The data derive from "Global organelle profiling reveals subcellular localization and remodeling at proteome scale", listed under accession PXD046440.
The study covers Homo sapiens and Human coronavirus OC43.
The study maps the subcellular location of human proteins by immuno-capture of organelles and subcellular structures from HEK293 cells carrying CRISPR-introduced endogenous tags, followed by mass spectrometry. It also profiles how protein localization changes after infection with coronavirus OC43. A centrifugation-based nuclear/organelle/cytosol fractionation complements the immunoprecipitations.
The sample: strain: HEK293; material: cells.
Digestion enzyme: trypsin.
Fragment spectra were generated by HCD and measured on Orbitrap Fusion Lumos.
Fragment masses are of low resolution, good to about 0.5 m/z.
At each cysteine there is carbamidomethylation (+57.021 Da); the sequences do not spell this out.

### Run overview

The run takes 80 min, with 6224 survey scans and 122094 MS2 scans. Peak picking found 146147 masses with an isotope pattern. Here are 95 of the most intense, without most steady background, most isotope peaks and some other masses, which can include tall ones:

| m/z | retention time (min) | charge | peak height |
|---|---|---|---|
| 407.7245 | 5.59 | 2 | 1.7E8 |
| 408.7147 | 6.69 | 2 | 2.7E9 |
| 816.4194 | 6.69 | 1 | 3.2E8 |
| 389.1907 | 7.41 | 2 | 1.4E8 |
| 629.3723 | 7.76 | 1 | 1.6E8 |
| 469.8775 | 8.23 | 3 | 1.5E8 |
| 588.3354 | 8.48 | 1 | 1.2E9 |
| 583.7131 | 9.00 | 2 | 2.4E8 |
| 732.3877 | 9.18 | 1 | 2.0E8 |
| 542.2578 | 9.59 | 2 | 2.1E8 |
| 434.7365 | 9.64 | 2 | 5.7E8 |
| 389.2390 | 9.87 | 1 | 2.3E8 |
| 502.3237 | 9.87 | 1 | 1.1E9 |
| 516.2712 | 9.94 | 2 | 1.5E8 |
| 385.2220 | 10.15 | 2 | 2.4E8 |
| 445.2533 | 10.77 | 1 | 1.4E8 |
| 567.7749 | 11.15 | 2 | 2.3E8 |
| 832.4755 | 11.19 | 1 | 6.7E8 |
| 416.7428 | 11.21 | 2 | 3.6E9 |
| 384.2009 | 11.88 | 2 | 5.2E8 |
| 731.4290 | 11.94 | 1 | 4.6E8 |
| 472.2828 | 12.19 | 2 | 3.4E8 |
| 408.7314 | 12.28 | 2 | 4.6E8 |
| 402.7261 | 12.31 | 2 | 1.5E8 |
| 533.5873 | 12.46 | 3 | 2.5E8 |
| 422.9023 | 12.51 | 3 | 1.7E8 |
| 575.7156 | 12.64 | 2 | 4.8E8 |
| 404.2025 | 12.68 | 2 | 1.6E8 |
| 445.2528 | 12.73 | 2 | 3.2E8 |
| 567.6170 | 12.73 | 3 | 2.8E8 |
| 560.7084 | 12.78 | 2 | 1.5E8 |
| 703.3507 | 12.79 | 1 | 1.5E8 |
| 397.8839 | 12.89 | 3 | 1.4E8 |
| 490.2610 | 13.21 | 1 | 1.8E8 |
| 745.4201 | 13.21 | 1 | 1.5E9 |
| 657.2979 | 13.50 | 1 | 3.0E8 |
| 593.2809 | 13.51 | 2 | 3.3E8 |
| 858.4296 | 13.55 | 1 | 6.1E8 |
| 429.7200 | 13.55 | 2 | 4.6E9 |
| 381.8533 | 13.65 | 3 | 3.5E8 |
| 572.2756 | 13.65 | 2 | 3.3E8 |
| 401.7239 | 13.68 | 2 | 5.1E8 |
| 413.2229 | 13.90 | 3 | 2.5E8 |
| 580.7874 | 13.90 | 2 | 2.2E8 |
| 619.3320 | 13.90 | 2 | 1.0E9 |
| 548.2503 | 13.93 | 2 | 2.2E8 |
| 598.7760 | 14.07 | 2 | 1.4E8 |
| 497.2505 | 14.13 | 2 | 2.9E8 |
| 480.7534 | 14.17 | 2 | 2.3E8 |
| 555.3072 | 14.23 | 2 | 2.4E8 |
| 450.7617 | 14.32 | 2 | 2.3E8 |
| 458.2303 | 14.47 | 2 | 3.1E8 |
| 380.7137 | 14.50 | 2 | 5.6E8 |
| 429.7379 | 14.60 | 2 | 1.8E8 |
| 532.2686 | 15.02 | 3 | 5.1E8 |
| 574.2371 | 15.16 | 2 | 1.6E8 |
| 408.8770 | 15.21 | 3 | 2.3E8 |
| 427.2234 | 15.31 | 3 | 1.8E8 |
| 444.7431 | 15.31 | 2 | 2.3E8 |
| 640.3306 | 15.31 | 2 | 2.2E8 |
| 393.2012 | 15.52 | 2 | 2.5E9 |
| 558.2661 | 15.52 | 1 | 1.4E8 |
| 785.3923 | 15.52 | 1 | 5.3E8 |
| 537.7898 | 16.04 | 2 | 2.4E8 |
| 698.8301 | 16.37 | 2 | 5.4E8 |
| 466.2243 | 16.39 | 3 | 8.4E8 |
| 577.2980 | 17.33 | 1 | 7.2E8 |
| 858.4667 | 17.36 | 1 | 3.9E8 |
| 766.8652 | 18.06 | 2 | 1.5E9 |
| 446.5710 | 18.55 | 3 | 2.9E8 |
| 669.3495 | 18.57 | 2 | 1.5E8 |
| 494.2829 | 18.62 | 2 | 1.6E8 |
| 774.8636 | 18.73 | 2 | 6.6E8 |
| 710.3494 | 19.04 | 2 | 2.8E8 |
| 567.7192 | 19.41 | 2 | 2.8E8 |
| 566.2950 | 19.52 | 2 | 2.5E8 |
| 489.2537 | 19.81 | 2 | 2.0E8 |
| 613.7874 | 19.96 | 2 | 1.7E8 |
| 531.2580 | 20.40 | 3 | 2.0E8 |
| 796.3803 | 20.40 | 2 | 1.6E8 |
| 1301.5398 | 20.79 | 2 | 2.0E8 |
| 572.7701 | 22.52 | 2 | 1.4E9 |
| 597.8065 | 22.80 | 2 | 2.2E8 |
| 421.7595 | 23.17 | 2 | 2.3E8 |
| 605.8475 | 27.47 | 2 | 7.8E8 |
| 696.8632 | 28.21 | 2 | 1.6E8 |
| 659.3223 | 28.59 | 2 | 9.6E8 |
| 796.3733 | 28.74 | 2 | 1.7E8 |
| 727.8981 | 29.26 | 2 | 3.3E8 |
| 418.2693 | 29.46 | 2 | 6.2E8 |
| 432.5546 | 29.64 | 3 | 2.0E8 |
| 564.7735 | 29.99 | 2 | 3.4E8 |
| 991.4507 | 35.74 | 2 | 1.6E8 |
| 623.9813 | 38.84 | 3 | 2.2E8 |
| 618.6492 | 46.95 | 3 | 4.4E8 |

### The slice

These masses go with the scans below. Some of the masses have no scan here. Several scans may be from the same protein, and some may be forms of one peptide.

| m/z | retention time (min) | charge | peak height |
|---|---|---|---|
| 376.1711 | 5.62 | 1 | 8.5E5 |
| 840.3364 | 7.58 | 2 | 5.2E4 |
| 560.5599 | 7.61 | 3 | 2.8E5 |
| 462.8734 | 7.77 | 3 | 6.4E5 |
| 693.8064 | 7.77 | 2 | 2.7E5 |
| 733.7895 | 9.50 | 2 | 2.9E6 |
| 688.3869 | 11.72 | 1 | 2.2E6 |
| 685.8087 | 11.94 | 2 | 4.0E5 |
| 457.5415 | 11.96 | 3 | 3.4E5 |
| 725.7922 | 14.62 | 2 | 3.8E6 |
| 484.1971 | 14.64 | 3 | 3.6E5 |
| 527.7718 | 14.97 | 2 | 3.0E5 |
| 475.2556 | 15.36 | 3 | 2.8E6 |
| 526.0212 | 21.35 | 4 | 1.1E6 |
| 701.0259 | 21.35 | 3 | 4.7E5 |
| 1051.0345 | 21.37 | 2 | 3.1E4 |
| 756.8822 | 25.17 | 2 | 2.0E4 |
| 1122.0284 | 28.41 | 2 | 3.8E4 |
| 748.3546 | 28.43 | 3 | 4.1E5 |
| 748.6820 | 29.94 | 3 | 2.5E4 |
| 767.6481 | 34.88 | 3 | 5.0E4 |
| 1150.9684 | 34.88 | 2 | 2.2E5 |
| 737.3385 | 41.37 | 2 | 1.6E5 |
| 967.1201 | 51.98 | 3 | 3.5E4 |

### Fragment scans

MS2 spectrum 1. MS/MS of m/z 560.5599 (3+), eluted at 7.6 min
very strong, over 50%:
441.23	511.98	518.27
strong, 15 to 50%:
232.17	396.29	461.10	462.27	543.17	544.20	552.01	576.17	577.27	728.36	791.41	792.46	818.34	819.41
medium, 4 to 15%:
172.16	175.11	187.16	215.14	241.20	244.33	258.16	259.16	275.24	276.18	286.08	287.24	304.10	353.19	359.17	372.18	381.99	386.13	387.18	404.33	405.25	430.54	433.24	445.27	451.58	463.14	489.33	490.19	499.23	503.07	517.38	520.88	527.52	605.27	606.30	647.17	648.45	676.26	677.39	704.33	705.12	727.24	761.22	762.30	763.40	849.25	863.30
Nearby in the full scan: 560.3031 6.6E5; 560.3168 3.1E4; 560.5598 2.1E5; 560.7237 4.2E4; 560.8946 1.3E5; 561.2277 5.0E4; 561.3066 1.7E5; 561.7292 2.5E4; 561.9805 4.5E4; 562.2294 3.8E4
Leading candidate: M(ox)RDADADAGGGADGGDGR
How sure: very high
From: EKC/KEOPS complex subunit LAGE3 (LAGE3, Q14657)
Fragment matches: {"175.11": "y1", "215.14": "y2-NH3", "232.17": "y2", "276.18": "a2", "286.08": "b2-H2O", "304.10": "b2", "372.18": "y9-H2O 2+", "386.13": "y4-H2O", "387.18": "y4-NH3 or b7-H2O 2+", "396.29": "b7 2+", "404.33": "y4", "445.27": "y11 2+", "461.10": "y5", "503.07": "y12 2+", "511.98": "y17 3+", "517.38": "b11 2+", "576.17": "y6", "605.27": "b5", "647.17": "y7", "676.26": "b6", "704.33": "y8", "761.22": "y9", "791.41": "b7", "792.46": "b7 iso1", "818.34": "y10"}

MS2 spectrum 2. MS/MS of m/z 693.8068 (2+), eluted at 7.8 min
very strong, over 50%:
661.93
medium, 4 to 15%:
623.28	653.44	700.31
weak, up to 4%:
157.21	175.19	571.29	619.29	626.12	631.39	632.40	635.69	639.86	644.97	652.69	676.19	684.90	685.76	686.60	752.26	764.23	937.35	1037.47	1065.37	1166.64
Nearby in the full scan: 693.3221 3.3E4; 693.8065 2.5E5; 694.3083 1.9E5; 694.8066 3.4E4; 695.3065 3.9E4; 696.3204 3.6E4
Leading candidate: RTYSDEANQM(ox)R
How sure: high
From: Rab11 family-interacting protein 5 (RAB11FIP5, Q9BXF6)
Fragment matches: {"623.28": "b5", "684.90": "precursor-H2O 2+", "752.26": "b6", "937.35": "b8", "1065.37": "b9"}

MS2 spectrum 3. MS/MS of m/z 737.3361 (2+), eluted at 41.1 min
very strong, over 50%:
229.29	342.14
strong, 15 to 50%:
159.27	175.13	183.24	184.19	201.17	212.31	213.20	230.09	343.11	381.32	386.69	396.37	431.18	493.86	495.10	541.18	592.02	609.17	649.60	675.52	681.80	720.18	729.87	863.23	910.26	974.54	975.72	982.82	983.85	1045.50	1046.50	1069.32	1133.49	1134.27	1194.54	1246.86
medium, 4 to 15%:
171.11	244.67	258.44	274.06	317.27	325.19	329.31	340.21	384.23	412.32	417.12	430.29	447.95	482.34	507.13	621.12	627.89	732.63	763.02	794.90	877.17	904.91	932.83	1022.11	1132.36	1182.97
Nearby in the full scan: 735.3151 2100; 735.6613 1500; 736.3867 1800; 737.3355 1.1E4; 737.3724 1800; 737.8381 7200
Leading candidate: NNLSASMFDLSM(ox)K
How sure: very high
From: Rab11 family-interacting protein 5 (RAB11FIP5, Q9BXF6)
Fragment matches: {"201.17": "a2", "229.29": "b2", "325.19": "b3-NH3", "342.14": "b3", "381.32": "y3", "412.32": "b4-NH3", "482.34": "b5-H2O", "609.17": "y5", "974.54": "y8", "1045.50": "y9", "1132.36": "y10"}

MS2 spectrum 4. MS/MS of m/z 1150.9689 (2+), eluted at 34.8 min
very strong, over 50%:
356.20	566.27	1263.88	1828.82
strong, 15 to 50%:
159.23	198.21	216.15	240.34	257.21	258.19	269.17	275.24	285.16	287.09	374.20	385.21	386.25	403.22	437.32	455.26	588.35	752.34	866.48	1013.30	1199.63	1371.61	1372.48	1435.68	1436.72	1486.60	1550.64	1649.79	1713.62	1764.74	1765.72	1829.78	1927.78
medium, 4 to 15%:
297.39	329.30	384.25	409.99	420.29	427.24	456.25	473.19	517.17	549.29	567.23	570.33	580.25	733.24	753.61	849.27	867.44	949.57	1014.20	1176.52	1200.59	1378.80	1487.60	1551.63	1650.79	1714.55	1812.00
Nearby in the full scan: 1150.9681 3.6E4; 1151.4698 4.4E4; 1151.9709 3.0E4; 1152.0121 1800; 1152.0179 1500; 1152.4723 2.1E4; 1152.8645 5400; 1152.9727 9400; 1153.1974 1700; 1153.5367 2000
Leading candidate: ASQSVDYDGDSYM(ox)NWYQQK
How sure: very high
Fragment matches: {"257.21": "y2-H2O", "258.19": "y2-NH3", "269.17": "b3-H2O", "275.24": "y2", "287.09": "b3", "356.20": "b4-H2O", "374.20": "b4", "385.21": "y3-H2O", "386.25": "y3-NH3", "403.22": "y3", "455.26": "b5-H2O", "473.19": "b5", "549.29": "y4-NH3", "566.27": "y4", "567.23": "y4 iso1", "570.33": "b6-H2O", "588.35": "b6", "733.24": "b7-H2O", "752.34": "y5", "849.27": "b8-NH3", "866.48": "y6 or b8", "1013.30": "y7", "1014.20": "y7 iso1", "1176.52": "y8", "1263.88": "y9", "1378.80": "y10", "1435.68": "y11", "1436.72": "y11 iso1", "1550.64": "y12", "1551.63": "y12 iso1", "1713.62": "y13", "1714.55": "y13 iso1", "1828.82": "y14", "1829.78": "y14 iso1", "1927.78": "y15"}

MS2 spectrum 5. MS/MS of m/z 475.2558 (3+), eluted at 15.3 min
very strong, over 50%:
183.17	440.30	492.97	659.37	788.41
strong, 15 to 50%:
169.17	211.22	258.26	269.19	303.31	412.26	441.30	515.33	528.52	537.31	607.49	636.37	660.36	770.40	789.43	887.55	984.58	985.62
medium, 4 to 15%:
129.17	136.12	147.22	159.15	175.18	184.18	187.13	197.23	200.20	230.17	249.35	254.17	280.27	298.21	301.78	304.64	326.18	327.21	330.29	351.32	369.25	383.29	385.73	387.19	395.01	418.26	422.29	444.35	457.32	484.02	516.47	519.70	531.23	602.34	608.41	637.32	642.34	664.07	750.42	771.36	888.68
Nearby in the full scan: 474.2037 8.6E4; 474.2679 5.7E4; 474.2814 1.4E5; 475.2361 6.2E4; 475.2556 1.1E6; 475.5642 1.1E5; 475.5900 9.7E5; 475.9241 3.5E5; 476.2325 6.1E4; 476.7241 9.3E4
Leading candidate: PLSAAPVEGSPDRK
How sure: very high
From: Rab11 family-interacting protein 5 (RAB11FIP5, Q9BXF6)
Fragment matches: {"129.17": "y1-H2O", "147.22": "y1", "183.17": "a2", "211.22": "b2", "258.26": "y4 2+", "280.27": "b3-H2O", "298.21": "b3", "301.78": "y5 2+", "303.31": "y2", "330.29": "y6 2+", "351.32": "b4-H2O", "369.25": "b4", "383.29": "b8 2+", "385.73": "y7-H2O 2+", "395.01": "y7 2+", "418.26": "y3", "422.29": "b5-H2O", "440.30": "b5", "441.30": "b5 iso1", "444.35": "y8 2+", "492.97": "y9 2+", "515.33": "y4", "516.47": "y4 iso1", "528.52": "y10 2+", "537.31": "b6", "602.34": "y5", "607.49": "y12 2+", "636.37": "b7", "637.32": "b7 iso1", "642.34": "y6-NH3", "659.37": "y6", "660.36": "y6 iso1", "664.07": "y13 2+", "770.40": "y7-H2O", "771.36": "y7-H2O iso1", "788.41": "y7", "789.43": "y7 iso1", "887.55": "y8", "888.68": "y8 iso1", "984.58": "y9", "985.62": "y9 iso1"}

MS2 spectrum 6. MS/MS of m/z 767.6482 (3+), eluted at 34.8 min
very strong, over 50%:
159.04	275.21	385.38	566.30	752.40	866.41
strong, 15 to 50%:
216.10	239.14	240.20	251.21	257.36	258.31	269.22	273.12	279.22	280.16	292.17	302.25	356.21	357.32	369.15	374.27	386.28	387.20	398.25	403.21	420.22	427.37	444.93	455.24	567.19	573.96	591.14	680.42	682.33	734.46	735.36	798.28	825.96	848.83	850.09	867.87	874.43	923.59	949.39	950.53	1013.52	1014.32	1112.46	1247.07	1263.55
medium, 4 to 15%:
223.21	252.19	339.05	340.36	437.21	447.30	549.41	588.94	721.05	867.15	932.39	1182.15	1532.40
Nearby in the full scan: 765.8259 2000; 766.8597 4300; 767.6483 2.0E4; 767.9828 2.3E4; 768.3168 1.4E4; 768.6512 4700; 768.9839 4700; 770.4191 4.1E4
Same neutral mass as scan 4, in a different charge state and at about the same time. Shared peaks include scan 4's b4, y2, y3, y4, y5, y7 and y9.
Leading candidate: ASQSVDYDGDSYM(ox)NWYQQK
How sure: very high
Fragment matches: {"269.22": "b3-H2O", "275.21": "y2", "356.21": "b4-H2O", "357.32": "b4-H2O iso1", "374.27": "b4", "403.21": "y3", "455.24": "b5-H2O", "566.30": "y4", "567.19": "y4 iso1", "588.94": "y8 2+", "735.36": "y5-NH3", "752.40": "y5", "866.41": "y6", "1013.52": "y7", "1014.32": "y7 iso1", "1263.55": "y9"}

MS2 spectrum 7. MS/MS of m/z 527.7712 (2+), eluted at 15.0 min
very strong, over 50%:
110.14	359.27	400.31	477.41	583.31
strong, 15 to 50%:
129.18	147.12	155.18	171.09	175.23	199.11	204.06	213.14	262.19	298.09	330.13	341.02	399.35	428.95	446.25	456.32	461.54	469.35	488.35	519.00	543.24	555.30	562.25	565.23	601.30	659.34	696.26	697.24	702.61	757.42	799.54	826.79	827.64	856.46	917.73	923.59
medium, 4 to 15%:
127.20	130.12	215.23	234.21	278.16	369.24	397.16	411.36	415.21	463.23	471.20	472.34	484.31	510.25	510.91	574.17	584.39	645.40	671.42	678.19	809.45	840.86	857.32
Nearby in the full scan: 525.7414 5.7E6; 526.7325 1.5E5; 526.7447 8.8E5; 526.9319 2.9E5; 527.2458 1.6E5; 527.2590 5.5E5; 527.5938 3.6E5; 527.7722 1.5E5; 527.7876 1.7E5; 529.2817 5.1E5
Leading candidate: HCVSVIPDK
How sure: very high
From: Centriolar coiled-coil protein of 110 kDa (CCP110, O43303)
Fragment matches: {"129.18": "y1-H2O", "147.12": "y1", "262.19": "y2", "298.09": "b2", "359.27": "y3", "369.24": "a3", "397.16": "b3", "472.34": "y4", "484.31": "b4", "519.00": "precursor-H2O 2+", "555.30": "a5", "565.23": "b5-H2O", "583.31": "b5", "584.39": "b5 iso1", "696.26": "b6", "697.24": "b6 iso1", "757.42": "y7"}

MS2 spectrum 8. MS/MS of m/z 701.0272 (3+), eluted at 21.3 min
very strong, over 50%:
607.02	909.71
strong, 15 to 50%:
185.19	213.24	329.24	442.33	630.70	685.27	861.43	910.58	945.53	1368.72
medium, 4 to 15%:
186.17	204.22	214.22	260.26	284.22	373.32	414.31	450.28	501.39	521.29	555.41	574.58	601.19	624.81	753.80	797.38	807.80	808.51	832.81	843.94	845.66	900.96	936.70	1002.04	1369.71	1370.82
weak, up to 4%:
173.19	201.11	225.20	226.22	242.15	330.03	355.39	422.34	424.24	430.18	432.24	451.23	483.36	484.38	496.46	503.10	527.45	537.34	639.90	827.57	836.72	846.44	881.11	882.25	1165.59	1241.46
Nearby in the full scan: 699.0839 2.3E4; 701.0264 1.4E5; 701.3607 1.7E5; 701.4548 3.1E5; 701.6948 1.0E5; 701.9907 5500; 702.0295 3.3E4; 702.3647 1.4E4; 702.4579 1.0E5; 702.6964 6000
Leading candidate: VLAPGASHPGEEEGARLPEGK
How sure: high
From: Rab11 family-interacting protein 5 (RAB11FIP5, Q9BXF6)
Fragment matches: {"185.19": "a2", "204.22": "y2", "213.24": "b2", "284.22": "b3", "414.31": "y8 2+", "430.18": "y4", "555.41": "y16 3+", "607.02": "y18 3+", "630.70": "y19 3+", "685.27": "y13 2+", "753.80": "y14 2+", "797.38": "y15 2+", "827.57": "y8", "836.72": "b17 2+", "909.71": "y18 2+", "1368.72": "y13", "1369.71": "y13 iso1"}

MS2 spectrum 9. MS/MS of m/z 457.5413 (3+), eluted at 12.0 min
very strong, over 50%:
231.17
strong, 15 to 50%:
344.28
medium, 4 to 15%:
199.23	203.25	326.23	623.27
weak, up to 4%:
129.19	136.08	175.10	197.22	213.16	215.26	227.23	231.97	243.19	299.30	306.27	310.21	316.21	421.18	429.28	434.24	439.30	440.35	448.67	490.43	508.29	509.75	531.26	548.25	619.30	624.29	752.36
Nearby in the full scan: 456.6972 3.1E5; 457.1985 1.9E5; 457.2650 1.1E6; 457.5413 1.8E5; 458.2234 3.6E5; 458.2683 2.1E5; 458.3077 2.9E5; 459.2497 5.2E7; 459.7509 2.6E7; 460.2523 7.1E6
Leading candidate: RTYSDEANQMR
How sure: high
From: Rab11 family-interacting protein 5 (RAB11FIP5, Q9BXF6)
Fragment matches: {"548.25": "y4", "619.30": "y5", "623.27": "b5", "624.29": "b5 iso1", "752.36": "b6"}

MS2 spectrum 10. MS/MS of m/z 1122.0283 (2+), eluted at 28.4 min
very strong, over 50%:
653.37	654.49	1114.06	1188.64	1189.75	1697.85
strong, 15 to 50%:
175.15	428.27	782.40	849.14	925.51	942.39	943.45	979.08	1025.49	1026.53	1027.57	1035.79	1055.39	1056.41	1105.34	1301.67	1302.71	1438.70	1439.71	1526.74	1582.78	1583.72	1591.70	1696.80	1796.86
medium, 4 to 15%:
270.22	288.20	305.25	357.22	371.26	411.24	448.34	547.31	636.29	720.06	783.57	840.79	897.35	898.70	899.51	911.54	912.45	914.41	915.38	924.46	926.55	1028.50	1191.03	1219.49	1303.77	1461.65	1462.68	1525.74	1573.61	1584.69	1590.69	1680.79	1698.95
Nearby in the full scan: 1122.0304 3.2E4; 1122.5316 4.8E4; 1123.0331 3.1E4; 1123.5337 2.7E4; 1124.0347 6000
Leading candidate: SSLCVNGSHIYNEEPQGPVR
How sure: very high
From: Rab11 family-interacting protein 5 (RAB11FIP5, Q9BXF6)
Fragment matches: {"175.15": "y1 or b2", "270.22": "b3-H2O", "288.20": "b3", "371.26": "y3", "411.24": "y4-NH3", "428.27": "y4", "547.31": "b5", "636.29": "y6-NH3", "653.37": "y6", "720.06": "y12 2+", "782.40": "y7", "783.57": "y7 iso1", "849.14": "y15 2+", "898.70": "y16 2+", "911.54": "y8", "914.41": "a9", "924.46": "b9-H2O", "925.51": "b9-NH3", "926.55": "b9-NH3 iso1", "942.39": "b9", "943.45": "b9 iso1", "1025.49": "y9", "1055.39": "b10", "1188.64": "y10", "1301.67": "y11", "1438.70": "y12", "1461.65": "b13", "1525.74": "y13", "1573.61": "b14-NH3", "1582.78": "y14", "1590.69": "b14", "1696.80": "y15"}

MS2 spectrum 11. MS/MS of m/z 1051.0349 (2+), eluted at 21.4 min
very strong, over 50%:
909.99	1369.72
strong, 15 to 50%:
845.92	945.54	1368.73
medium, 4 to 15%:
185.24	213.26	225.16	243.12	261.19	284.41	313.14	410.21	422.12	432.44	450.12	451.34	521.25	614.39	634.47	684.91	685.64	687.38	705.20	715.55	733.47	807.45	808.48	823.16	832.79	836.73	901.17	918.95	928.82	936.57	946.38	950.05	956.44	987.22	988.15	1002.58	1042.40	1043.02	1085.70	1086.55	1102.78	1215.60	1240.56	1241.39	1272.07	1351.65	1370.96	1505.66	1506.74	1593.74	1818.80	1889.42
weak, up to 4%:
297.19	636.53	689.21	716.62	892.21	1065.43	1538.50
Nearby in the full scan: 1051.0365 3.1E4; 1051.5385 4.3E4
The same neutral mass as scan 8, in a different charge state and at about the same time. Shared peaks include scan 8's b2, b3, y13 and y13 2+.
Leading candidate: VLAPGASHPGEEEGARLPEGK
How sure: high
From: Rab11 family-interacting protein 5 (RAB11FIP5, Q9BXF6)
Fragment matches: {"185.24": "a2", "213.26": "b2", "284.41": "b3", "410.21": "a5", "636.53": "y12 2+", "684.91": "y13 2+", "715.55": "b8-H2O", "733.47": "b8", "832.79": "y16 2+", "956.44": "y9", "1085.70": "y10", "1351.65": "y13-NH3", "1368.73": "y13", "1505.66": "y14"}

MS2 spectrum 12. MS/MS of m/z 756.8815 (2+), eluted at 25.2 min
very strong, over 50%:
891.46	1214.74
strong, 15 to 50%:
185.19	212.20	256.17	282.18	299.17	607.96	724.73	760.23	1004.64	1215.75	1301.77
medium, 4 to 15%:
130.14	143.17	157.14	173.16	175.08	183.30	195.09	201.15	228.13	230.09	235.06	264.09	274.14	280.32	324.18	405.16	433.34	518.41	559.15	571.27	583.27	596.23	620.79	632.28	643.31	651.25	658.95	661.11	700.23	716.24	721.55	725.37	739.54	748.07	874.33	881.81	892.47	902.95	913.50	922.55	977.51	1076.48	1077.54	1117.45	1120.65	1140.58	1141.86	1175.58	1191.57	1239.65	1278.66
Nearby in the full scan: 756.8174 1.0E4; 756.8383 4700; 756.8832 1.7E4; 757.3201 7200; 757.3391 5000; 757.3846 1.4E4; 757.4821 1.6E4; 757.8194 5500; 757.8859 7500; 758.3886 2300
Leading candidate: NPSPLLMQNQNTR
How sure: very high
From: Centriolar coiled-coil protein of 110 kDa (CCP110, O43303)
Fragment matches: {"157.14": "y1-H2O", "175.08": "y1", "195.09": "b2-NH3", "212.20": "b2", "282.18": "b3-NH3", "299.17": "b3", "518.41": "y4", "607.96": "y10 2+", "632.28": "y5", "725.37": "a7", "748.07": "precursor-H2O 2+", "760.23": "y6", "874.33": "y7-NH3", "891.46": "y7", "892.47": "y7 iso1", "977.51": "b9-H2O", "1004.64": "y8", "1214.74": "y10", "1215.75": "y10 iso1", "1301.77": "y11"}

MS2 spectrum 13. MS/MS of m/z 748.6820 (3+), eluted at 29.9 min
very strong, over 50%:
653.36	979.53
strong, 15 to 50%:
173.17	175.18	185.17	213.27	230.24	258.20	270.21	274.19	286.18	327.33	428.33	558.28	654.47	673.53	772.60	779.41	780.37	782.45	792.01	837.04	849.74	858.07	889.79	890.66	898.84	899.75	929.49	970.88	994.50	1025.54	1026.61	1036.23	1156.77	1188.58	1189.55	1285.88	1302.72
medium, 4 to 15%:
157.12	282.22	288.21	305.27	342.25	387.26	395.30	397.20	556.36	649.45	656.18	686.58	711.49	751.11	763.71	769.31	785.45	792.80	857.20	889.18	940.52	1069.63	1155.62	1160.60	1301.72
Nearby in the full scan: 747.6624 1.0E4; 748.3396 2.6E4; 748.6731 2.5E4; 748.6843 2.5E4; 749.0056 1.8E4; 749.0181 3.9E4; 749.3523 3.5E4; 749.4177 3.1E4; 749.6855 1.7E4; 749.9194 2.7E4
Compared with scan 10, this peptide measures about 0.98 Da heavier. Recurring here: scan 10's b3, y4, y6, y7, y9, y10, y11 and y16 2+.
Leading candidate: SSLCVN(deam)GSHIYNEEPQGPVR
How sure: high
Not ruled out: SSLCVNGSHIYN(deam)EEPQGPVR [very low]
From: Rab11 family-interacting protein 5 (RAB11FIP5, Q9BXF6)
Fragment matches, taking the likeliest candidate: {"157.12": "b2-H2O or y1-H2O", "175.18": "y1", "270.21": "b3-H2O", "274.19": "y2", "288.21": "b3", "327.33": "y6 2+", "428.33": "y4", "556.36": "y5", "653.36": "y6", "654.47": "y6 iso1", "763.71": "y13 2+", "782.45": "y7", "792.01": "y14 2+", "849.74": "y15 2+", "898.84": "y16 2+", "1025.54": "y9", "1026.61": "y9 iso1", "1188.58": "y10", "1189.55": "y10 iso1", "1301.72": "y11"}

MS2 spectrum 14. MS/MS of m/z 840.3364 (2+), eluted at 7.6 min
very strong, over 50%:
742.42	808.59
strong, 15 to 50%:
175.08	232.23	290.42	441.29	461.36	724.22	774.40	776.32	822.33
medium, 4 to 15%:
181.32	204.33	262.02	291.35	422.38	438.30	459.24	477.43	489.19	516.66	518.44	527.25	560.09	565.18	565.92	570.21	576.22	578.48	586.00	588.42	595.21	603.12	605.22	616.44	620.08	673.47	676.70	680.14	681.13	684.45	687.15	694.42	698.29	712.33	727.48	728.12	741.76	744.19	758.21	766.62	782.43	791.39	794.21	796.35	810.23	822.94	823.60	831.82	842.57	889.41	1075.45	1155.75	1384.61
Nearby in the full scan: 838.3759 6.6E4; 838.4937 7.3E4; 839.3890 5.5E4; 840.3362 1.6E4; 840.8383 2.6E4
The same neutral mass as scan 1, at another charge and at about the same time. The peaks in common include that scan's b5, b7, y1, y2, y5 and y6.
Leading candidate: M(ox)RDADADAGGGADGGDGR
How sure: very high
From: EKC/KEOPS complex subunit LAGE3 (LAGE3, Q14657)
Fragment matches: {"175.08": "y1", "232.23": "y2", "461.36": "y5", "576.22": "y6", "605.22": "b5", "687.15": "y8-NH3", "774.40": "b7-NH3", "791.39": "b7", "889.41": "y11", "1075.45": "y13"}

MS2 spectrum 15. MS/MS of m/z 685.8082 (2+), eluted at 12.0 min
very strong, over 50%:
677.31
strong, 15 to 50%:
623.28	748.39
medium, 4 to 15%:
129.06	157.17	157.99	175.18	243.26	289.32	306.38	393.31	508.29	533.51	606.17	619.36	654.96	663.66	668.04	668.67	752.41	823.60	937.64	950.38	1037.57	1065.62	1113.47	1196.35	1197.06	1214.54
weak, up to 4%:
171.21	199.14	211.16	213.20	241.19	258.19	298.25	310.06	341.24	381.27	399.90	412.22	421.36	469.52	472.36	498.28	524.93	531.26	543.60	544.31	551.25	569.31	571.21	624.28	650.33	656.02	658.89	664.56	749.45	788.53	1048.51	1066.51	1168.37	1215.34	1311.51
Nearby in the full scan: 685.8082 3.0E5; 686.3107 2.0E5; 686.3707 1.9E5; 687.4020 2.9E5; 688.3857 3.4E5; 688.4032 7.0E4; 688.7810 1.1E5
The same neutral mass as scan 9, in a different charge state and at about the same time. Recurring here: scan 9's b5, b6 and y5.
Leading candidate: RTYSDEANQMR
How sure: very high
From: Rab11 family-interacting protein 5 (RAB11FIP5, Q9BXF6)
Fragment matches: {"157.17": "y1-H2O", "175.18": "y1", "241.19": "b2-NH3", "258.19": "b2", "393.31": "a3", "421.36": "b3", "508.29": "b4", "531.26": "y4-NH3", "619.36": "y5", "623.28": "b5", "624.28": "b5 iso1", "748.39": "y6", "749.45": "y6 iso1", "752.41": "b6", "823.60": "b7", "937.64": "b8", "950.38": "y8", "1048.51": "b9-NH3", "1065.62": "b9", "1066.51": "b9 iso1", "1113.47": "y9", "1214.54": "y10"}

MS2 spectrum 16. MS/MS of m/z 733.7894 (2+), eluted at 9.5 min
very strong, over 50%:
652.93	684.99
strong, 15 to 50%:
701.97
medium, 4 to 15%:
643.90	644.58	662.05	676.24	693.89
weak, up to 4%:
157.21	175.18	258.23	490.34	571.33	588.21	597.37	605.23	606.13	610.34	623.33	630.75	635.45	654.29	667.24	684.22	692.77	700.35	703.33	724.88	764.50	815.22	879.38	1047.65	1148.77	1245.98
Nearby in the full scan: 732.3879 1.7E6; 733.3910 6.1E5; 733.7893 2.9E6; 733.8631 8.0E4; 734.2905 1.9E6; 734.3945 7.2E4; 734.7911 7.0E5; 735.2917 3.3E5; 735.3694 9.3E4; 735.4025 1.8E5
Leading candidate: RTYS(ph)DEANQM(ox)R
How sure: moderate
Not ruled out: RT(ph)YSDEANQM(ox)R [very low]
From: Rab11 family-interacting protein 5 (RAB11FIP5, Q9BXF6)
Fragment matches, taking the likeliest candidate: {"175.18": "y1", "258.23": "b2", "490.34": "b4-H3PO4", "605.23": "b5-H3PO4", "606.13": "b5-H3PO4 iso1", "635.45": "y5", "684.99": "precursor-H3PO4 2+", "703.33": "b5", "724.88": "precursor-H2O 2+", "764.50": "y6", "1047.65": "b9-H3PO4"}

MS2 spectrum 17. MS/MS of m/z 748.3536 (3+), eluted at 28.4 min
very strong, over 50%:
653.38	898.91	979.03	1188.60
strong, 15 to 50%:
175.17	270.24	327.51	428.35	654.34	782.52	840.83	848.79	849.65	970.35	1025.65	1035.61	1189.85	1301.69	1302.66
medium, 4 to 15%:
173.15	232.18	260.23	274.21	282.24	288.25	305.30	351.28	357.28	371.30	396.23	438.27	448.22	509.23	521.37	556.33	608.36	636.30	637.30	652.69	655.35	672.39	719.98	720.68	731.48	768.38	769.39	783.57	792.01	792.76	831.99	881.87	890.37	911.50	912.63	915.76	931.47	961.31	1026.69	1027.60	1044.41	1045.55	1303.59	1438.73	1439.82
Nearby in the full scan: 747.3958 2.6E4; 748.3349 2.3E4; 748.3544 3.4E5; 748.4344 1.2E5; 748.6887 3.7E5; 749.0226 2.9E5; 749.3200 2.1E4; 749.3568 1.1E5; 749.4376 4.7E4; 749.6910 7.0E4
Same neutral mass as scan 10, in a different charge state and at about the same time. Shared peaks include that scan's y8, y9, y10, y11, y12, y12 2+, y15 2+ and y16 2+.
Leading candidate: SSLCVNGSHIYNEEPQGPVR
How sure: very high
From: Rab11 family-interacting protein 5 (RAB11FIP5, Q9BXF6)
Fragment matches: {"175.17": "y1", "260.23": "a3", "270.24": "b3-H2O", "274.21": "y2", "288.25": "b3", "327.51": "y6 2+", "371.30": "y3", "428.35": "y4", "448.22": "b4", "556.33": "y5", "636.30": "y6-NH3", "652.69": "y17 3+", "653.38": "y6", "654.34": "y6 iso1", "719.98": "y12 2+", "731.48": "b13 2+", "782.52": "y7", "783.57": "y7 iso1", "792.01": "y14 2+", "848.79": "y15 2+", "898.91": "y16 2+", "911.50": "y8", "912.63": "y8 iso1", "1025.65": "y9", "1026.69": "y9 iso1", "1188.60": "y10", "1301.69": "y11", "1302.66": "y11 iso1", "1438.73": "y12", "1439.82": "y12 iso1"}

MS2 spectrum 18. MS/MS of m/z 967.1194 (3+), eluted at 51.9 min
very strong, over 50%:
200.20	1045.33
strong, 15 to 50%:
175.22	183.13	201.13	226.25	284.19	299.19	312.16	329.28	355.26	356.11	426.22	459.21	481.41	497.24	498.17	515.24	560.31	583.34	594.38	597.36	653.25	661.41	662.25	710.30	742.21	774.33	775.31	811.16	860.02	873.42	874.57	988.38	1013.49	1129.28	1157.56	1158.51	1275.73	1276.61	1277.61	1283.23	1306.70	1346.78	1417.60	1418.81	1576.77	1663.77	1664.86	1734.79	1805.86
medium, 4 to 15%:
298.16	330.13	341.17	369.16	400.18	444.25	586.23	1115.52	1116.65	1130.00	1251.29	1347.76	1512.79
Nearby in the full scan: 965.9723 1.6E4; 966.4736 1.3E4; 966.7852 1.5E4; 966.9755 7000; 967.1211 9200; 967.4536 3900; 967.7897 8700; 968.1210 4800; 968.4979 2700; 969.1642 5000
Leading candidate: no confident match

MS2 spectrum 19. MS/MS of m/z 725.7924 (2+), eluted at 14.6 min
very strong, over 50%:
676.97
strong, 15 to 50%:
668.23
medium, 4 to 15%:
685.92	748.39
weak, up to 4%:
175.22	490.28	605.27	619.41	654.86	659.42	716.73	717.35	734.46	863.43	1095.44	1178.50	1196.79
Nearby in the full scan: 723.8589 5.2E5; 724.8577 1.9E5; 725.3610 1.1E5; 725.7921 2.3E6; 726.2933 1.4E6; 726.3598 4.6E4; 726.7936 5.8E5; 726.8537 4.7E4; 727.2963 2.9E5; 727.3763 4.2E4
Leading candidate: RTYS(ph)DEANQMR
How sure: high
Not ruled out: RT(ph)YSDEANQMR [very low]
From: Rab11 family-interacting protein 5 (RAB11FIP5, Q9BXF6)
Fragment matches, taking the likeliest candidate: {"175.22": "y1", "490.28": "b4-H3PO4", "605.27": "b5-H3PO4", "676.97": "precursor-H3PO4 2+", "734.46": "b6-H3PO4", "748.39": "y6", "1095.44": "y9-H3PO4", "1178.50": "b10-H3PO4"}

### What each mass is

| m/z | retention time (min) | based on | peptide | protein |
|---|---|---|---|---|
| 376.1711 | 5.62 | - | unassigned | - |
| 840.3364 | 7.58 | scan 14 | M(ox)RDADADAGGGADGGDGR | LAGE3 |
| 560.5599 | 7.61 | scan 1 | M(ox)RDADADAGGGADGGDGR | LAGE3 |
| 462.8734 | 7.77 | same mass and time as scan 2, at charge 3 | RTYSDEANQM(ox)R | RAB11FIP5 |
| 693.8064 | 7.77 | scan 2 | RTYSDEANQM(ox)R | RAB11FIP5 |
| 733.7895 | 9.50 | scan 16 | RTYS(ph)DEANQM(ox)R (site uncertain) | RAB11FIP5 |
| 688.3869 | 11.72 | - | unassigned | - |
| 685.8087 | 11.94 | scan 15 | RTYSDEANQMR | RAB11FIP5 |
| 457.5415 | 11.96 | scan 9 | RTYSDEANQMR | RAB11FIP5 |
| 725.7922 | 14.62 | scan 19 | RTYS(ph)DEANQMR (site uncertain) | RAB11FIP5 |
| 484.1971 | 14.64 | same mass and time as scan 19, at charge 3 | RTYS(ph)DEANQMR (site uncertain) | RAB11FIP5 |
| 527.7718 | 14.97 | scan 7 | HCVSVIPDK | CCP110 |
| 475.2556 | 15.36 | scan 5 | PLSAAPVEGSPDRK | RAB11FIP5 |
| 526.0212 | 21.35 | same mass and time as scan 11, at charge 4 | VLAPGASHPGEEEGARLPEGK | RAB11FIP5 |
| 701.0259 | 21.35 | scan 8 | VLAPGASHPGEEEGARLPEGK | RAB11FIP5 |
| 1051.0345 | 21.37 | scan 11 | VLAPGASHPGEEEGARLPEGK | RAB11FIP5 |
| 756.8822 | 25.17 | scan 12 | NPSPLLMQNQNTR | CCP110 |
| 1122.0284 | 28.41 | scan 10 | SSLCVNGSHIYNEEPQGPVR | RAB11FIP5 |
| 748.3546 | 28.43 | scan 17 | SSLCVNGSHIYNEEPQGPVR | RAB11FIP5 |
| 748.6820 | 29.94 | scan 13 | SSLCVN(deam)GSHIYNEEPQGPVR (site uncertain) | RAB11FIP5 |
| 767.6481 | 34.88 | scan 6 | ASQSVDYDGDSYM(ox)NWYQQK | - |
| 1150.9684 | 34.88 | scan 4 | ASQSVDYDGDSYM(ox)NWYQQK | - |
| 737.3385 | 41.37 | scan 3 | NNLSASMFDLSM(ox)K | RAB11FIP5 |
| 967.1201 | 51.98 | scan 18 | unassigned | - |

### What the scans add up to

- Scans 2, 3, 5, 8, 9, 10, 11, 13, 15, 16, 17 and 19: 5 peptides of Rab11 family-interacting protein 5 (RAB11FIP5, Q9BXF6). These scans cover residues 171-183, 304-314, 334-353, 412-432 and 529-542 of its 653 residues.
- Scans 7 and 12: 2 peptides of Centriolar coiled-coil protein of 110 kDa (CCP110, O43303). These scans cover residues 284-292 and 549-561 of its 1012 residues.